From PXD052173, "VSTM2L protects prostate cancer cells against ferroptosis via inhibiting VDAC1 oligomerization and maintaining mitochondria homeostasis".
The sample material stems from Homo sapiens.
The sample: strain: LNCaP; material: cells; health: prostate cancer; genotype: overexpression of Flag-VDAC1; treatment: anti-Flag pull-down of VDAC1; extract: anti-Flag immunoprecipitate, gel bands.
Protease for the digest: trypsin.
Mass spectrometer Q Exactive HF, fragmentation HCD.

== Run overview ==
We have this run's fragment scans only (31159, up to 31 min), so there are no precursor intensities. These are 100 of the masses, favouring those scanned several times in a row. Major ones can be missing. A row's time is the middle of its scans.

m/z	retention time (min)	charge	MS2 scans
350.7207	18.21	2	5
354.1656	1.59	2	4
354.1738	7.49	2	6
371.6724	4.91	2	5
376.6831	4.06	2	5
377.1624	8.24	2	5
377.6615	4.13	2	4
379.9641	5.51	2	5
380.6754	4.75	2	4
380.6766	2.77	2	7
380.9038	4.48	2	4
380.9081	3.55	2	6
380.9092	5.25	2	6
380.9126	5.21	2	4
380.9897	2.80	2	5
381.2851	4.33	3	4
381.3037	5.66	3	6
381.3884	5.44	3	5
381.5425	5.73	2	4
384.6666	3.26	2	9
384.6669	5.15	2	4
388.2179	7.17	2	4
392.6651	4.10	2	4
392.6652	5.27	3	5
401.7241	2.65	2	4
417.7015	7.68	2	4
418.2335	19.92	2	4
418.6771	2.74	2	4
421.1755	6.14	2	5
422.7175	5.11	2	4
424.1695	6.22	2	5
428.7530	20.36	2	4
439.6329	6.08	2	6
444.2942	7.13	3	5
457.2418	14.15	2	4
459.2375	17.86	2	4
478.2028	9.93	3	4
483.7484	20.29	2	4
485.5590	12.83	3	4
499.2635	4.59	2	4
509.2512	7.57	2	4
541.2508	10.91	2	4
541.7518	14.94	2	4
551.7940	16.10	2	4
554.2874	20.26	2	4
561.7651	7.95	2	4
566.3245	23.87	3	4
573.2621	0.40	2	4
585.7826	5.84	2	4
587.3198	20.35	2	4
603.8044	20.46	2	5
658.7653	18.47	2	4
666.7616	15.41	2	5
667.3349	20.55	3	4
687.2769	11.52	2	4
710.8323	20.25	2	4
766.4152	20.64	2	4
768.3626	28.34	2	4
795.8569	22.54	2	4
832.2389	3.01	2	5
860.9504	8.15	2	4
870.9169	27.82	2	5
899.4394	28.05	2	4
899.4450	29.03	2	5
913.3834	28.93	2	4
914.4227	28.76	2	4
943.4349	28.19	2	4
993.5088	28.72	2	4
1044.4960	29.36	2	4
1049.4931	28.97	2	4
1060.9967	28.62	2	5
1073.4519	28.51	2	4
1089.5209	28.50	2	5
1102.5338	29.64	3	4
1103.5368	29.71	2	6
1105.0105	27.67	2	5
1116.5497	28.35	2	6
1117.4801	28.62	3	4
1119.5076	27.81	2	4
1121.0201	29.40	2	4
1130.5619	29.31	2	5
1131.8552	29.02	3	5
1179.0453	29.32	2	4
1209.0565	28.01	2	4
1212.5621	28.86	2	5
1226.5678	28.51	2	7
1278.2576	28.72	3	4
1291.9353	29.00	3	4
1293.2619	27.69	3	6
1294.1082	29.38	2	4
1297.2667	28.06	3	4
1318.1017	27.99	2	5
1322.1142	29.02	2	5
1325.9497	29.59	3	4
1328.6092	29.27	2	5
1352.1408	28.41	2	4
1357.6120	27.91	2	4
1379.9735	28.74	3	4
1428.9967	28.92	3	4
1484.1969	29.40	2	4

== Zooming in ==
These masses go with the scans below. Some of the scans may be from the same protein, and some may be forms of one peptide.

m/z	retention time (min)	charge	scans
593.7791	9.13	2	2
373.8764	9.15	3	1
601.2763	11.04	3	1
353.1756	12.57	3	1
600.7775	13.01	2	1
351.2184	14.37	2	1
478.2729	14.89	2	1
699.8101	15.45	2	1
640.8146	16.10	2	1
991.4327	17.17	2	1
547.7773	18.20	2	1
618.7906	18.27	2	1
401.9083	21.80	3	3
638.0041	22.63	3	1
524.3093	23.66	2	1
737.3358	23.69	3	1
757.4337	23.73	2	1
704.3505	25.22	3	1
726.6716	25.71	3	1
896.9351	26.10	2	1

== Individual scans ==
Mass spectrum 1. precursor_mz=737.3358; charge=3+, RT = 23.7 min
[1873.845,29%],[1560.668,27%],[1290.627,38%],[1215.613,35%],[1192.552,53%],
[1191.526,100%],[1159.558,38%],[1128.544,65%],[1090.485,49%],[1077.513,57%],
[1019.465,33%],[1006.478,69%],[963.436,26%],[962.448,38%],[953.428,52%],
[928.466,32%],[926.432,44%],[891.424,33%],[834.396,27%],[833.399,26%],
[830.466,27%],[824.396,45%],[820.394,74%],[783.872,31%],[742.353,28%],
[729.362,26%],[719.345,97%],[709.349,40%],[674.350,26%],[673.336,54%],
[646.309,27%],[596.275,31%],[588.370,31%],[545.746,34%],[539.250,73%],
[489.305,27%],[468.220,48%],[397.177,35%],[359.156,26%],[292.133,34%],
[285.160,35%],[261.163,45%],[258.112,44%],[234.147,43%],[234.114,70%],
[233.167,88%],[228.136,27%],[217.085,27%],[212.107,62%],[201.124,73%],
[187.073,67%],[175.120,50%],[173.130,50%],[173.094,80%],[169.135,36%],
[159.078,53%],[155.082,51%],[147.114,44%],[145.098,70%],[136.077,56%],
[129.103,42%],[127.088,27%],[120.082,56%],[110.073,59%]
Match: ATGEADVEFVTHEDAVAAM[Dioxidation]SK
Posterior probability: 0.90
Fragment annotation:
110.07 immonium H
120.08 immonium F
129.10 y1-H2O
145.10 a2
147.11 y1
155.08 b2-H2O
159.08 internal TG
173.09 b2
173.13 internal VT-CO
187.07 internal GE
201.12 internal VT
212.11 b3-H2O
234.15 y2
258.11 internal GEA
359.16 b4
397.18 y3
468.22 y4
539.25 y5
545.75 y10++
596.28 y11++
709.35 y7
719.35 y13++
783.87 y14++
824.40 y8
833.40 y15++
926.43 y17++
953.43 y9
1019.47 b10
1090.49 y10
1191.53 y11
1290.63 y12

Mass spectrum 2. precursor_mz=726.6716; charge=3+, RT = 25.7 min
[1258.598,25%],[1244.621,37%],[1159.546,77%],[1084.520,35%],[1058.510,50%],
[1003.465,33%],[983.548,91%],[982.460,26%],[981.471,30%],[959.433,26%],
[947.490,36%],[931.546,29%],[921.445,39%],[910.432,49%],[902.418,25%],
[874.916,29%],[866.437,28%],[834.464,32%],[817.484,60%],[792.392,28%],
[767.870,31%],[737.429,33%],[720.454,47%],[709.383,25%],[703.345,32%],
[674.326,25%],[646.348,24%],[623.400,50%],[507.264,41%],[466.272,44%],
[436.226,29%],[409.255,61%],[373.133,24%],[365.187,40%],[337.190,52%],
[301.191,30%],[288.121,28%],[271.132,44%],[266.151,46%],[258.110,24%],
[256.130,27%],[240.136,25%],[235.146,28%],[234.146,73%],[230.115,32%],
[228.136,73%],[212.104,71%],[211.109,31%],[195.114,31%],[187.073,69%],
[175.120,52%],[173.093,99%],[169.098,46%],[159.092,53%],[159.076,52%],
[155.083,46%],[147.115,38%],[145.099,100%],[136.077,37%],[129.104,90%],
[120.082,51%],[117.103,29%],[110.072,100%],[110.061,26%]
Relative to scan 1, this peptide measures about 31.99 Da lighter. Shared peaks include scan 1's b2, y1 and y2. Shifted by that mass: that scan's y3 to 365.19, y4 to 436.23, y5 to 507.26, y8 to 792.39, y9 to 921.45.
Match: ATGEADVEFVTHEDAVAAMSK
Posterior probability: 0.99
Fragment annotation:
110.07 immonium H
120.08 immonium F
129.10 y1-H2O
145.10 a2
147.12 y1
155.08 b2-H2O
173.09 b2
212.10 b3-H2O
230.12 b3
234.15 y2
258.11 internal GEA
288.12 internal TGE
365.19 y3
436.23 y4
507.26 y5
703.35 y13++
767.87 y14++
792.39 y8
874.92 y16++
910.43 y17++
921.45 y9
1003.47 y19++
1058.51 y10
1159.55 y11
1258.60 y12

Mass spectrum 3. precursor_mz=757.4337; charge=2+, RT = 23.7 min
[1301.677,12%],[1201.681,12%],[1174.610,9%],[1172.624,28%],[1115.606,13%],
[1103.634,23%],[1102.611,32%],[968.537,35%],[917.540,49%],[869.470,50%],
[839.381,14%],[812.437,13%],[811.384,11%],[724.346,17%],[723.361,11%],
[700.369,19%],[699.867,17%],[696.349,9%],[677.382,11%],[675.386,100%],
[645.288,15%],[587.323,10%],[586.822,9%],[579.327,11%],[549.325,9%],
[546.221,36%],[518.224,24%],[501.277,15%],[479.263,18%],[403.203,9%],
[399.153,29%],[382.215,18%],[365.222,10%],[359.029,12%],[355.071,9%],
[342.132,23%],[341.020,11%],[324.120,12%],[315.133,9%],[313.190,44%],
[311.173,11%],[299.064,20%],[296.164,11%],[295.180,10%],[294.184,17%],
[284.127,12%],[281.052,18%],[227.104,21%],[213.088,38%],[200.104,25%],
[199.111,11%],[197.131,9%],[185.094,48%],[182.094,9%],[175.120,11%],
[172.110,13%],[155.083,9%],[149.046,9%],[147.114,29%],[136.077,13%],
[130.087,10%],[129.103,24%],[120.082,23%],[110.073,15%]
Match: QALVGQPASLTVTTK
Posterior probability: 0.90
Fragment annotation:
129.10 y1-H2O
130.09 y1-NH3
147.11 y1
172.11 a2
182.09 b2-H2O
200.10 b2
295.18 b3-H2O
296.16 b3-NH3
313.19 b3
549.33 y5
579.33 b6-H2O
917.54 y9
1102.61 y11
1201.68 y12
Looks chimeric with: DPEGFVGHPVNAFK (2+, m/z 757.38): b2 213.09, y2 294.18, b3 342.13, y3 365.22, b4 399.15, y4 479.26, b5 546.22, b6 645.29, y6 675.39, y8 869.47, y9 968.54, y10 1115.61, y11 1172.62, y12 1301.68

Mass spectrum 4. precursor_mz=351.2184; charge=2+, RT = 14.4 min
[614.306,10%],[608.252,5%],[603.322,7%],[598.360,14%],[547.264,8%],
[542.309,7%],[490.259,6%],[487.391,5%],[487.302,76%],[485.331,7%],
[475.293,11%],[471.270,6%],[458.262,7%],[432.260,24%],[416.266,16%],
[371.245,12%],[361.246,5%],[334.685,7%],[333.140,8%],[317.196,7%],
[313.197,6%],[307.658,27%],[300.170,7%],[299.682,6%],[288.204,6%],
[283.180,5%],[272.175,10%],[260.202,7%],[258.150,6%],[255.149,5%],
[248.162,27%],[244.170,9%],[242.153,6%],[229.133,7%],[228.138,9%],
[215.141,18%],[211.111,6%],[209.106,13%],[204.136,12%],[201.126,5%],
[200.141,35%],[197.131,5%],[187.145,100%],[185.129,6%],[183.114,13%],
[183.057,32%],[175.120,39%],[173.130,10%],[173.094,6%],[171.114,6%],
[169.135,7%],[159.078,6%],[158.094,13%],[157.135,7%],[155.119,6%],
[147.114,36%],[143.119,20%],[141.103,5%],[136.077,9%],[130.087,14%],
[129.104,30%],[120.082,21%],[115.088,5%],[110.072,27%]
Match: TLAVAAR
Posterior probability: 0.98
Fragment annotation:
158.09 y1-NH3
175.12 y1
187.15 a2
197.13 b2-H2O
215.14 b2
229.13 y2-NH3
242.15 internal AVA
300.17 y3-NH3
317.20 y3
416.27 y4
487.30 y5

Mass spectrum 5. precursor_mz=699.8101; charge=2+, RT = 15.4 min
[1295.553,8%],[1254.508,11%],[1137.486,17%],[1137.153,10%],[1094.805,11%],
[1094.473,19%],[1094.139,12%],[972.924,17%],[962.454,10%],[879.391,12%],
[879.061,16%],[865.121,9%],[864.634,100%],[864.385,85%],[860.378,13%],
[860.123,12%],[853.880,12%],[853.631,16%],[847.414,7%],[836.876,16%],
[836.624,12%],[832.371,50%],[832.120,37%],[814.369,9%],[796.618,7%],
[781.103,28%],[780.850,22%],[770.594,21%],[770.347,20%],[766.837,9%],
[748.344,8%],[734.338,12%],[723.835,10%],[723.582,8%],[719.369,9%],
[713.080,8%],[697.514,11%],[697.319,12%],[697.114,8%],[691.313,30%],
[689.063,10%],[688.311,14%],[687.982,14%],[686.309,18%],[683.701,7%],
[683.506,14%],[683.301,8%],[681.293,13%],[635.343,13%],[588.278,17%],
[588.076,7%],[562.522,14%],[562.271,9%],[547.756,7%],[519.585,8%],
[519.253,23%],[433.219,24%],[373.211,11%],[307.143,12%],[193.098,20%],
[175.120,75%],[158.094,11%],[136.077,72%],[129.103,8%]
Match: SDYADQSLNTER
Posterior probability: 0.90
Fragment annotation:
136.08 immonium Y
158.09 y1-NH3
175.12 y1
519.25 y4
719.37 y6
962.45 y8

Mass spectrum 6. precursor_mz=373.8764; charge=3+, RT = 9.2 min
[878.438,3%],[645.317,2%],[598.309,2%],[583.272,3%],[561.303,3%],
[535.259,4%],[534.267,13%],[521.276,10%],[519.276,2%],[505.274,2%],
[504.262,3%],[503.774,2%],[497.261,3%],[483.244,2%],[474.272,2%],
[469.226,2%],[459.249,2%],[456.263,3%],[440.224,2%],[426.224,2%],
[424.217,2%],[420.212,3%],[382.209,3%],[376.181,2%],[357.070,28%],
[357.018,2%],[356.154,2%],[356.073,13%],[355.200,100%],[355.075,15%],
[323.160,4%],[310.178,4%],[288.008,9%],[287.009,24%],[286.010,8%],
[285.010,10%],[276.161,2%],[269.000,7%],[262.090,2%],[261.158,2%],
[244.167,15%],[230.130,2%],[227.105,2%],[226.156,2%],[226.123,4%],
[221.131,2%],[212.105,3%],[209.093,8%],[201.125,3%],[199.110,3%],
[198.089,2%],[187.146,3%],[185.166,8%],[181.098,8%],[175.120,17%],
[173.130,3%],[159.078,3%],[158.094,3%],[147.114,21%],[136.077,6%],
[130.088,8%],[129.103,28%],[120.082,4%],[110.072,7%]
Match: LKDNKPNYK
Posterior probability: 0.90
Fragment annotation:
129.10 y1-H2O
130.09 y1-NH3
136.08 immonium Y
147.11 y1
310.18 y2
382.21 y6++
424.22 y3
503.77 y8++
521.28 y4
878.44 y7

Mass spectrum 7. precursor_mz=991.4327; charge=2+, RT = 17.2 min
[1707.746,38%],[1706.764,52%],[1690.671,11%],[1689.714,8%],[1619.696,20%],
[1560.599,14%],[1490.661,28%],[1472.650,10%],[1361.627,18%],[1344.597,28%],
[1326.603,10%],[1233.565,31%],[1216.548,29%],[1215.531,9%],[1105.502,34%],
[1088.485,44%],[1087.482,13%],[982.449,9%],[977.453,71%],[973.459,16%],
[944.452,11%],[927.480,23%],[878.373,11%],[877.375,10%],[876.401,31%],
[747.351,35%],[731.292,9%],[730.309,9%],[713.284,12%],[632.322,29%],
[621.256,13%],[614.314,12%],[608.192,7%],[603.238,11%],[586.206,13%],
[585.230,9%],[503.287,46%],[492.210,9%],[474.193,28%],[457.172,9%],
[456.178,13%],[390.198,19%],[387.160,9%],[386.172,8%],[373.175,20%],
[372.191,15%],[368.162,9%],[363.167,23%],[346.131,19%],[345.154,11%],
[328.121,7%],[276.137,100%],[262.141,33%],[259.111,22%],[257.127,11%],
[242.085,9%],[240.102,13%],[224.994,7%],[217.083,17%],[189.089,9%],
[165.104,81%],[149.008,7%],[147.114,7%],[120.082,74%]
Match: FQSEEQQQTEDELQDK
Posterior probability: 0.99
Fragment annotation:
120.08 immonium F
147.11 y1
189.09 internal SE-CO
217.08 internal SE
257.13 internal QQ
259.11 b2-NH3
262.14 y2
276.14 b2
345.15 b3-H2O
363.17 b3
372.19 y3-H2O
373.18 y3-NH3
386.17 internal EQQ
390.20 y3
474.19 b4-H2O
492.21 b4
503.29 y4
603.24 b5-H2O
614.31 y5-H2O
621.26 b5
632.32 y5
731.29 b6-H2O
747.35 y6
876.40 y7
877.38 b7
878.37 b7 iso1
977.45 y8
982.45 p-H2O++
1087.48 y9-H2O
1088.49 b9-H2O
1105.50 y9
1215.53 y10-H2O
1216.55 y10-NH3
1233.57 y10
1344.60 y11-NH3
1361.63 y11
1472.65 y12-H2O
1490.66 y12
1619.70 y13
1689.71 y14-NH3
1706.76 y14

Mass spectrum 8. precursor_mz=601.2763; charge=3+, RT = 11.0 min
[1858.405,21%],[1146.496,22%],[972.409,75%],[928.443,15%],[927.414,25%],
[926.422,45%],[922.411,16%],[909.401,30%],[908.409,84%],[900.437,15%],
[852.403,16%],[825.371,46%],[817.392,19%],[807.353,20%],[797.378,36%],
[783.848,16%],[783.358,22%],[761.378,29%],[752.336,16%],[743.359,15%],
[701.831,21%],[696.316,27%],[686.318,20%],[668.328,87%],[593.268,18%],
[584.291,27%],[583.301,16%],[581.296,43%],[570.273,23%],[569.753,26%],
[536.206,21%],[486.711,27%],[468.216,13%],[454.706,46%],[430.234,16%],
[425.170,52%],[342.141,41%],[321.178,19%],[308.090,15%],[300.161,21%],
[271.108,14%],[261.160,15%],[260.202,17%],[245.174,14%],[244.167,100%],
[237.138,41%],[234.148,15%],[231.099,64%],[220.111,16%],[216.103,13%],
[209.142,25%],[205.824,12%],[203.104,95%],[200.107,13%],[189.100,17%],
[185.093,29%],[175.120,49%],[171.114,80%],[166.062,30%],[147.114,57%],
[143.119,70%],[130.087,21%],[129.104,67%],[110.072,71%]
Match: no reliable match

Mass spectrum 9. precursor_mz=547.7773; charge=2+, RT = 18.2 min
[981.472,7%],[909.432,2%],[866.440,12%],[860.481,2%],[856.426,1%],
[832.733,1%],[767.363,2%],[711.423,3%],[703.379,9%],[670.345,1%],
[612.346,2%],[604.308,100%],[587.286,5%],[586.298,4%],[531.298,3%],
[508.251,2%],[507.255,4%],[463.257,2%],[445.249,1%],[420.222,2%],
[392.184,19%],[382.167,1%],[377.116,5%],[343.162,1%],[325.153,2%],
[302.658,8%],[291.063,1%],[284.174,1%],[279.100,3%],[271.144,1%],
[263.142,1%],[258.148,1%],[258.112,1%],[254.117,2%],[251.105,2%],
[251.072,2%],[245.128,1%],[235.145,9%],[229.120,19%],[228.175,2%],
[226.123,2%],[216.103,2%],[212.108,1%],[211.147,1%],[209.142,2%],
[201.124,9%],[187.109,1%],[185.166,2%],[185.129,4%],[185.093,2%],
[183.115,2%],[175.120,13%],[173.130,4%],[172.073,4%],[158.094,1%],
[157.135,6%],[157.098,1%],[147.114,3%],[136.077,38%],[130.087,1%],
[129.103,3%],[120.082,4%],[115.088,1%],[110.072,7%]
Match: LDYVPSSASR
Posterior probability: 0.99
Fragment annotation:
136.08 immonium Y
157.10 internal PS-CO
158.09 y1-NH3
175.12 y1
185.09 internal PS
201.12 a2
229.12 b2
235.15 internal YV-CO
245.13 y2-NH3
251.11 internal DY-CO
263.14 internal YV
279.10 internal DY
302.66 y6++
343.16 internal PSSA
392.18 b3
420.22 y4
507.26 y5
586.30 y6-H2O
587.29 y6-NH3
604.31 y6
703.38 y7
866.44 y8
981.47 y9

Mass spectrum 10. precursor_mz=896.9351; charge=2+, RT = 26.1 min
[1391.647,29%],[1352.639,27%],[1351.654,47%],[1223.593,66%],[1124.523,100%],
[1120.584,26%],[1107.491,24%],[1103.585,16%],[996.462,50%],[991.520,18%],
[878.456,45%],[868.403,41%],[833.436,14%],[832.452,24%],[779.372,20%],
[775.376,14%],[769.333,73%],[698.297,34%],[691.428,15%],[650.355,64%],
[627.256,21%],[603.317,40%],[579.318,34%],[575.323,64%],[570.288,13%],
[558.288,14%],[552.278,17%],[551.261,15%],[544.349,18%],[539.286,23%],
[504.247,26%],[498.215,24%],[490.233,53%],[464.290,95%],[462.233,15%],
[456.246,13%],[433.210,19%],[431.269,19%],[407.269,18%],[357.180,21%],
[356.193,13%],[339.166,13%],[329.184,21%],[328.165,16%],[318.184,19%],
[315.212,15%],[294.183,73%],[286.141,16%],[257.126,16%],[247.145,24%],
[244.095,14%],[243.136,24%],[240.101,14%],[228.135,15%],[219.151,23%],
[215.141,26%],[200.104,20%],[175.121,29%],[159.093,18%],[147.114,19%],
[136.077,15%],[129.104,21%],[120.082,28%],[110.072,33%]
Match: ELAQQVQQVAAEYC[Carbamidomethyl]R
Posterior probability: 0.99
Fragment annotation:
136.08 immonium Y
175.12 y1
215.14 a2
243.14 b2
328.17 internal AQQ
356.19 internal QQV
498.22 y3
552.28 b5-H2O
570.29 b5
627.26 y4
698.30 y5
769.33 y6
868.40 y7
996.46 y8
1107.49 y9-NH3
1124.52 y9
1223.59 y10
1351.65 y11

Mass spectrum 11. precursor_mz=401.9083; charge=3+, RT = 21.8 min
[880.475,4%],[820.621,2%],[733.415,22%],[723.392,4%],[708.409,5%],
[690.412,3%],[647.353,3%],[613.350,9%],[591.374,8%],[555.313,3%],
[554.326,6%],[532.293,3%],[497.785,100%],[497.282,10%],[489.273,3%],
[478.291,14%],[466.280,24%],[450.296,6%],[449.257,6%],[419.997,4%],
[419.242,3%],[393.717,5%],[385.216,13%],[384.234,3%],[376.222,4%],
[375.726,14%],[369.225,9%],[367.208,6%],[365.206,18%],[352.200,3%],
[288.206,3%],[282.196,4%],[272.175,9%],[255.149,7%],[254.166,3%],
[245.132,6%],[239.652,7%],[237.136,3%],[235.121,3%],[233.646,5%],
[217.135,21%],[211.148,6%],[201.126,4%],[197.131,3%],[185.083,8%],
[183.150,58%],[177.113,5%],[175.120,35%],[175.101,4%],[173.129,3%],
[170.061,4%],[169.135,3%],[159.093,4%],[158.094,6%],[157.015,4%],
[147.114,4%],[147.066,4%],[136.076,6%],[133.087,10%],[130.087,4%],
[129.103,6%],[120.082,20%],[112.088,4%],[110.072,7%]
Match: RAHLLFPPPR
Posterior probability: 0.99
Fragment annotation:
110.07 immonium H
112.09 immonium R-NH3
120.08 immonium F
158.09 y1-NH3
175.12 y1
233.65 y4++
239.65 b4++
255.15 y2-NH3
272.18 y2
352.20 y3-NH3
365.21 b3
369.23 y3
449.26 y4-NH3
450.30 a4
466.28 y4
478.29 b4
591.37 b5
613.35 y5

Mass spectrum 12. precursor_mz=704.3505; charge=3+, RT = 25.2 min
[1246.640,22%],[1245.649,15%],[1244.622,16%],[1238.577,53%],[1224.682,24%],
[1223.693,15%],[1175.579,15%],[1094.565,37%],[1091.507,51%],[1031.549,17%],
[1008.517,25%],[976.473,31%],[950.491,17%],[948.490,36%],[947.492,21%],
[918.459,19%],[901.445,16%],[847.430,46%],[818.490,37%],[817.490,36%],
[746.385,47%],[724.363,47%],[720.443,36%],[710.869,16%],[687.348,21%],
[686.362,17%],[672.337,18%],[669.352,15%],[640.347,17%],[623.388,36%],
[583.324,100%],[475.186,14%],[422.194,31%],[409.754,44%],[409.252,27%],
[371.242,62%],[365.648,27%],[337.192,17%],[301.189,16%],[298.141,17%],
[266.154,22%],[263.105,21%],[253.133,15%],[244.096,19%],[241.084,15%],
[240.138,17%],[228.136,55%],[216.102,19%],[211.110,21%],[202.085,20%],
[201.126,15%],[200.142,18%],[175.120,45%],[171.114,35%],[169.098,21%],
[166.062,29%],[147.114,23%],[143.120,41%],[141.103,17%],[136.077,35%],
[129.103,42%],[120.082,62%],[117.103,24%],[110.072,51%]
Match: [Formyl]-HPDSHQLFIGNLPHEVDK
Posterior probability: 0.30
Fragment annotation:
110.07 immonium H
120.08 immonium F
129.10 y1-H2O
147.11 y1
166.06 b1
365.65 b6++
422.19 b7++
724.36 y6
1008.52 y9

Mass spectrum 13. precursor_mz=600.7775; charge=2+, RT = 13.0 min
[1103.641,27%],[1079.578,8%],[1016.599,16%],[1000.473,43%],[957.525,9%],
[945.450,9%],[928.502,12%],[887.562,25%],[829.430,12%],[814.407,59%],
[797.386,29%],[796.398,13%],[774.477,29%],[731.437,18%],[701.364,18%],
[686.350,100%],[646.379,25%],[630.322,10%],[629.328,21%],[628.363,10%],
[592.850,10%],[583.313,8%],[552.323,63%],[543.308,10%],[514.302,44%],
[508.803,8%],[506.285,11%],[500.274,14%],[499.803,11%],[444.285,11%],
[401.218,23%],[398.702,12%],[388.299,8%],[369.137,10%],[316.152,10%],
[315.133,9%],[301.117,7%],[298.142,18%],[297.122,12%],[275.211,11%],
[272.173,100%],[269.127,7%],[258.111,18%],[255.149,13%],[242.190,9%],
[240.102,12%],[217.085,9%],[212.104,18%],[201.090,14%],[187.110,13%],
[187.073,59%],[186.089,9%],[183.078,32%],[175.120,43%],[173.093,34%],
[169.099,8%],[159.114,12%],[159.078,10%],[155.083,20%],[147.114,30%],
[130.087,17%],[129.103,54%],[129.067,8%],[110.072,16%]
Match: EAGEQGDIEPR
Posterior probability: 0.99
Fragment annotation:
129.07 internal AG
159.08 internal GE-CO
173.09 a2
175.12 y1
183.08 b2-H2O
186.09 internal QG
187.07 internal GE
201.09 b2
240.10 b3-H2O
255.15 y2-NH3
258.11 b3
272.17 y2
297.12 internal GEQ-H2O
301.12 internal QGD
315.13 internal GEQ
369.14 b4-H2O
398.70 y7-H2O++
401.22 y3
514.30 y4
629.33 y5
686.35 y6
796.40 y7-H2O
797.39 y7-NH3
814.41 y7
1000.47 y9

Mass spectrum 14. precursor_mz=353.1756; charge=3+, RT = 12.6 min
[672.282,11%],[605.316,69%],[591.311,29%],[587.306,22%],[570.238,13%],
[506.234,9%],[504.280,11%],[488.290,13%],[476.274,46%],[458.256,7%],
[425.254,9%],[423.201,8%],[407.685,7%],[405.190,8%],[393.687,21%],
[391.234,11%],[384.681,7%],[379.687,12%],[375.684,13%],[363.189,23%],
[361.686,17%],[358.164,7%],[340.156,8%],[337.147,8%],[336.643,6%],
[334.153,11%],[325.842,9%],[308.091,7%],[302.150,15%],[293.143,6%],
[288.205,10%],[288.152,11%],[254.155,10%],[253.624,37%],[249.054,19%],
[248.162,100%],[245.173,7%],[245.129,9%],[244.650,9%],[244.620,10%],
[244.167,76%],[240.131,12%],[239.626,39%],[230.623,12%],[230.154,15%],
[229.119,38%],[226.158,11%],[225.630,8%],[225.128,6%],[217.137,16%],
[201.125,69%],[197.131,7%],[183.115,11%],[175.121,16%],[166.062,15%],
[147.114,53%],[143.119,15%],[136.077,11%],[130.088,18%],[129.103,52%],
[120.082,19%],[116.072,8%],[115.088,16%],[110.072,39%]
Match: [Formyl]-HKEM[Oxidation]PFPK
Posterior probability: 0.85
Fragment annotation:
110.07 immonium H
120.08 immonium F
129.10 y1-H2O
130.09 y1-NH3
147.11 y1
166.06 b1
226.16 y2-H2O
244.17 y2
244.65 y4++
334.15 b5++
391.23 y3
405.19 b3-H2O
407.69 b6++
423.20 b3
488.29 y4
570.24 b4

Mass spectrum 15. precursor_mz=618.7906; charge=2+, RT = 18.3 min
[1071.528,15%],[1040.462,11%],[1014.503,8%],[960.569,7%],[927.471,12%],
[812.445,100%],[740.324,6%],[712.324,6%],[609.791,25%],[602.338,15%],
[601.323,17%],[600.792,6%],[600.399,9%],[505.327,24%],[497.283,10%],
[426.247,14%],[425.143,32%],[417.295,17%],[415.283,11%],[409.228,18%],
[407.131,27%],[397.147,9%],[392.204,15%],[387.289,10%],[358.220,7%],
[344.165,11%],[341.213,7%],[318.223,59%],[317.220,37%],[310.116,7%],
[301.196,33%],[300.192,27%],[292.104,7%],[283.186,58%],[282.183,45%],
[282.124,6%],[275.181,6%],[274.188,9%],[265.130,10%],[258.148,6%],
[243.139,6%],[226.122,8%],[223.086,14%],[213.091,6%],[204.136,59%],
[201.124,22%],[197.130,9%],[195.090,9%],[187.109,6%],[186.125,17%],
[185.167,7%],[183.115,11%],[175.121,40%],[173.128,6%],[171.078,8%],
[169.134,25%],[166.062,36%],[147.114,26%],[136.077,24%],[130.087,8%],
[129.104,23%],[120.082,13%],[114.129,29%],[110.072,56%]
Match: [Formyl]-HGSDPAFAPGPR
Posterior probability: 0.85
Fragment annotation:
110.07 immonium H
120.08 immonium F
166.06 b1
175.12 y1
195.09 a2
223.09 b2
226.12 internal APG
282.12 a3
292.10 b3-H2O
310.12 b3
397.15 a4
407.13 b4-H2O
425.14 b4
426.25 y4
497.28 y5
609.79 p-H2O++
812.45 y8
927.47 y9
1014.50 y10
1071.53 y11

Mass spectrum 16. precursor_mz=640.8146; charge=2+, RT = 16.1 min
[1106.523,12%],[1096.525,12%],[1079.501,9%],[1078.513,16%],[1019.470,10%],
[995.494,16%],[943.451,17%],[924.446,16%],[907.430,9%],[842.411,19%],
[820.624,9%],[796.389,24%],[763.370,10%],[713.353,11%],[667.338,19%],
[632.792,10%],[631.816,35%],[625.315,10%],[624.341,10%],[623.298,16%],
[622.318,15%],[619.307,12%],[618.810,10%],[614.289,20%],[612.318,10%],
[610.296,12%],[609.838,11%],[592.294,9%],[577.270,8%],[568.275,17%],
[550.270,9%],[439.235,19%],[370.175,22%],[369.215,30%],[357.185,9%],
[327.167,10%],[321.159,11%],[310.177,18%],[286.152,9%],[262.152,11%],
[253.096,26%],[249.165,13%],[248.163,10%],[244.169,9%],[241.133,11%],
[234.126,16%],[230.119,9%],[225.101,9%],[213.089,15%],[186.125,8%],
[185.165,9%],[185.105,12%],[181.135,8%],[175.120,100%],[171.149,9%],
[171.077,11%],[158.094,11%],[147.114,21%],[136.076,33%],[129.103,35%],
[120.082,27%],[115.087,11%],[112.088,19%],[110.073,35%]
Match: [Formyl]-RTAQEVETYR
Posterior probability: 0.85
Fragment annotation:
112.09 immonium R-NH3
136.08 immonium Y
158.09 y1-NH3
175.12 y1
185.11 b1
286.15 b2
321.16 y2-NH3
357.19 b3
439.24 y3
550.27 y4-H2O
568.28 y4
614.29 b5
631.82 p-H2O++
667.34 y5
713.35 b6
796.39 y6
842.41 b7
907.43 y7-NH3
924.45 y7
943.45 b8
995.49 y8
1078.51 y9-H2O
1079.50 y9-NH3
1096.53 y9
1106.52 b9

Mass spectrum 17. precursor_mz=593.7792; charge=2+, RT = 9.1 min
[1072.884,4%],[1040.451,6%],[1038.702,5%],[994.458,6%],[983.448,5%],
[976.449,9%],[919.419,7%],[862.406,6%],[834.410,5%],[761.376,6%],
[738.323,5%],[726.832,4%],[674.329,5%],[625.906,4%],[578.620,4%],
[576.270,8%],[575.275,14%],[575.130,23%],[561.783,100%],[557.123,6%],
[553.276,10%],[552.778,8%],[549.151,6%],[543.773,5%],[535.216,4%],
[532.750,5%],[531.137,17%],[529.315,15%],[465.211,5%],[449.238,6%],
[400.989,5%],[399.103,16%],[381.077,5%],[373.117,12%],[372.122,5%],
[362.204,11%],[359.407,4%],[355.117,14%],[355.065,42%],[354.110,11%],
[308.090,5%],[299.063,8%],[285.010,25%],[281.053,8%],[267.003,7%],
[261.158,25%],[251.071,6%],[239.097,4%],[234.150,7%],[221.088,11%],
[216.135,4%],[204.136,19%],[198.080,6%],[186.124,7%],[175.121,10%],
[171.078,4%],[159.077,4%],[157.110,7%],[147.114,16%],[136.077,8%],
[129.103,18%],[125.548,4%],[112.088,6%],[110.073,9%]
Match: RPSSM[Oxidation]YSTGGK
Posterior probability: 0.90
Fragment annotation:
112.09 immonium R-NH3
129.10 y1-H2O
136.08 immonium Y
147.11 y1
186.12 y2-H2O
204.14 y2
261.16 y3
362.20 y4
449.24 y5
561.78 p-CH4SO++
575.28 b5
674.33 b6-CH4SO
738.32 b6
862.41 b8-CH4SO
976.45 b10-CH4SO
983.45 b9
1040.45 b10

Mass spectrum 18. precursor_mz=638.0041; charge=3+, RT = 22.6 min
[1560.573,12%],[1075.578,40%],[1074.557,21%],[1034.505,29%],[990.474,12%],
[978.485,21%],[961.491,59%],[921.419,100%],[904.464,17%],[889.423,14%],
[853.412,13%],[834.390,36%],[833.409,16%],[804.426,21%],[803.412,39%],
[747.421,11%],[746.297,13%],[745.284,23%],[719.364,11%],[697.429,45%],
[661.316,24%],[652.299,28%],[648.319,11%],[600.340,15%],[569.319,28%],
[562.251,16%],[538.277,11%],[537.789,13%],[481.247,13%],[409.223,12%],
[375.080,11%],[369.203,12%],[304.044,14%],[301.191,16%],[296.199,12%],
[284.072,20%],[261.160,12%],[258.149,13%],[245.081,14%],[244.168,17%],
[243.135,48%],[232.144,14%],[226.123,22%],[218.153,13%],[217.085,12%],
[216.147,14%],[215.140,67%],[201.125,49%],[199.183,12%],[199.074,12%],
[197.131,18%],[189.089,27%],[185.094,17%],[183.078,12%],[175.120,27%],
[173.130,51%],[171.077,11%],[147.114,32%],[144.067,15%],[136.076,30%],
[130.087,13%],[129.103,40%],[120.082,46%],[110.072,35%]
Match: KPISALSPQTDLVDDNAK
Posterior probability: 0.90
Fragment annotation:
129.10 y1-H2O
130.09 y1-NH3
147.11 y1
201.13 y2-NH3
218.15 y2
562.25 y5
661.32 y6
697.43 b7
889.42 y8
990.47 y9

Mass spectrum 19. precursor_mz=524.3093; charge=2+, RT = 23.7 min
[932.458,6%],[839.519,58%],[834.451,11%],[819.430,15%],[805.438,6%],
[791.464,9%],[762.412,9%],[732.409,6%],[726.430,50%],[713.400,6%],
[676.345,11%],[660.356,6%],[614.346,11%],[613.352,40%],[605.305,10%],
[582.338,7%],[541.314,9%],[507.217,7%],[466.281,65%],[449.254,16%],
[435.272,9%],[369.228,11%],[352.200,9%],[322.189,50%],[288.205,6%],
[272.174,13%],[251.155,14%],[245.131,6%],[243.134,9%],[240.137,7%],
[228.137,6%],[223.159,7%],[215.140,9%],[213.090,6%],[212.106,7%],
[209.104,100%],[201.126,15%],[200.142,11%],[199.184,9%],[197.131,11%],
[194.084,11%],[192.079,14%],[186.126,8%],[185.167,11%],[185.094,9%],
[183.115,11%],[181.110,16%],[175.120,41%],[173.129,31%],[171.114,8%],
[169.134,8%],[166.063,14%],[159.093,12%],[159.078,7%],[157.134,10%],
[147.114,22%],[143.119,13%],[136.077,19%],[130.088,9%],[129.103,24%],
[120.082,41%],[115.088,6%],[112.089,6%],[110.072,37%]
Relative to scan 11, the neutral mass is about 156.10 Da lighter. Recurring here: scan 11's y1, y2, y3, y4 and y5. Shifted by that mass: that scan's b3 to 209.10 (b2 here), b4 to 322.19 (b3 here), b5 to 435.27 (b4 here).
Match: AHLLFPPPR
Posterior probability: 0.99
Fragment annotation:
110.07 immonium H
112.09 immonium R-NH3
120.08 immonium F
175.12 y1
181.11 a2
209.10 b2
245.13 internal FP
272.17 y2
322.19 b3
352.20 y3-NH3
369.23 y3
435.27 b4
449.25 y4-NH3
466.28 y4
582.34 b5
613.35 y5
726.43 y6
839.52 y7

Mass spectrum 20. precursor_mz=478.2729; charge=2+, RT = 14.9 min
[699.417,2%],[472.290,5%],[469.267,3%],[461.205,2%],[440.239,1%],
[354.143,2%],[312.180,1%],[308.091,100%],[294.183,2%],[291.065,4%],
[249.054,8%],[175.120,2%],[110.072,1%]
Match: QQNLPVTR
Posterior probability: 0.90
Fragment annotation:
175.12 y1
354.14 b3-NH3
469.27 p-H2O++
472.29 y4
699.42 y6

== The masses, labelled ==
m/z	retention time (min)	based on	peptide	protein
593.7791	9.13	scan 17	RPSSM[Oxidation]YSTGGK	TRIM3
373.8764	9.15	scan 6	LKDNKPNYK	PES1
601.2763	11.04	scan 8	no label	-
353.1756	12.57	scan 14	[Formyl]-HKEM[Oxidation]PFPK	CSN2 of Bos taurus, a contaminant
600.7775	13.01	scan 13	EAGEQGDIEPR	G3BP1
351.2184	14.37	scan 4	TLAVAAR	MYH14
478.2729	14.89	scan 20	QQNLPVTR	SCFD1
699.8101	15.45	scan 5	SDYADQSLNTER	RASEF
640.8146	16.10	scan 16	[Formyl]-RTAQEVETYR	DDX5
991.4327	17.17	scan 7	FQSEEQQQTEDELQDK	CSN2 of Bos taurus, a contaminant
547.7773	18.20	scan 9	LDYVPSSASR	FAM83H
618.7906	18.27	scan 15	[Formyl]-HGSDPAFAPGPR	FAM83H
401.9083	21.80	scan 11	RAHLLFPPPR	FAM83H
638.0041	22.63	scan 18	KPISALSPQTDLVDDNAK	RASEF
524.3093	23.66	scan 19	AHLLFPPPR	FAM83H
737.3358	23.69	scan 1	ATGEADVEFVTHEDAVAAM[Dioxidation]SK	HNRNPH3
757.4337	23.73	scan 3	QALVGQPASLTVTTK	TRIM3
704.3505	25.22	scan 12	[Formyl]-HPDSHQLFIGNLPHEVDK (only a guess)	G3BP1, if the peptide is right
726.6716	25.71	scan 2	ATGEADVEFVTHEDAVAAMSK	HNRNPH3
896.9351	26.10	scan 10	ELAQQVQQVAAEYC[Carbamidomethyl]R	DDX5

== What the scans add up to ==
- Scans 3 and 17: 2 peptides of Tripartite motif-containing protein 3 (TRIM3, O75382). These scans cover residues 334-348 and 452-462 of its 744 residues.
- Scans 5 and 18: 2 peptides of Ras and EF-hand domain-containing protein (RASEF, Q8IZ41). These scans cover residues 309-320 and 517-534 of its 740 residues.
- Scans 7 and 14: 2 peptides of Beta-casein (CSN2, P02666, Bos taurus), a common contaminant. These scans cover residues 48-63 and 121-128 of its 224 residues.
- Scans 9, 11, 15 and 19: 4 peptides of Protein FAM83H (FAM83H, Q6ZRV2). These scans cover residues 325-334, 508-517 and 521-532 of its 1179 residues.
- Scans 10 and 16: 2 peptides of Probable ATP-dependent RNA helicase DDX5 (DDX5, P17844). These scans cover residues 68-77 and 178-192 of its 614 residues.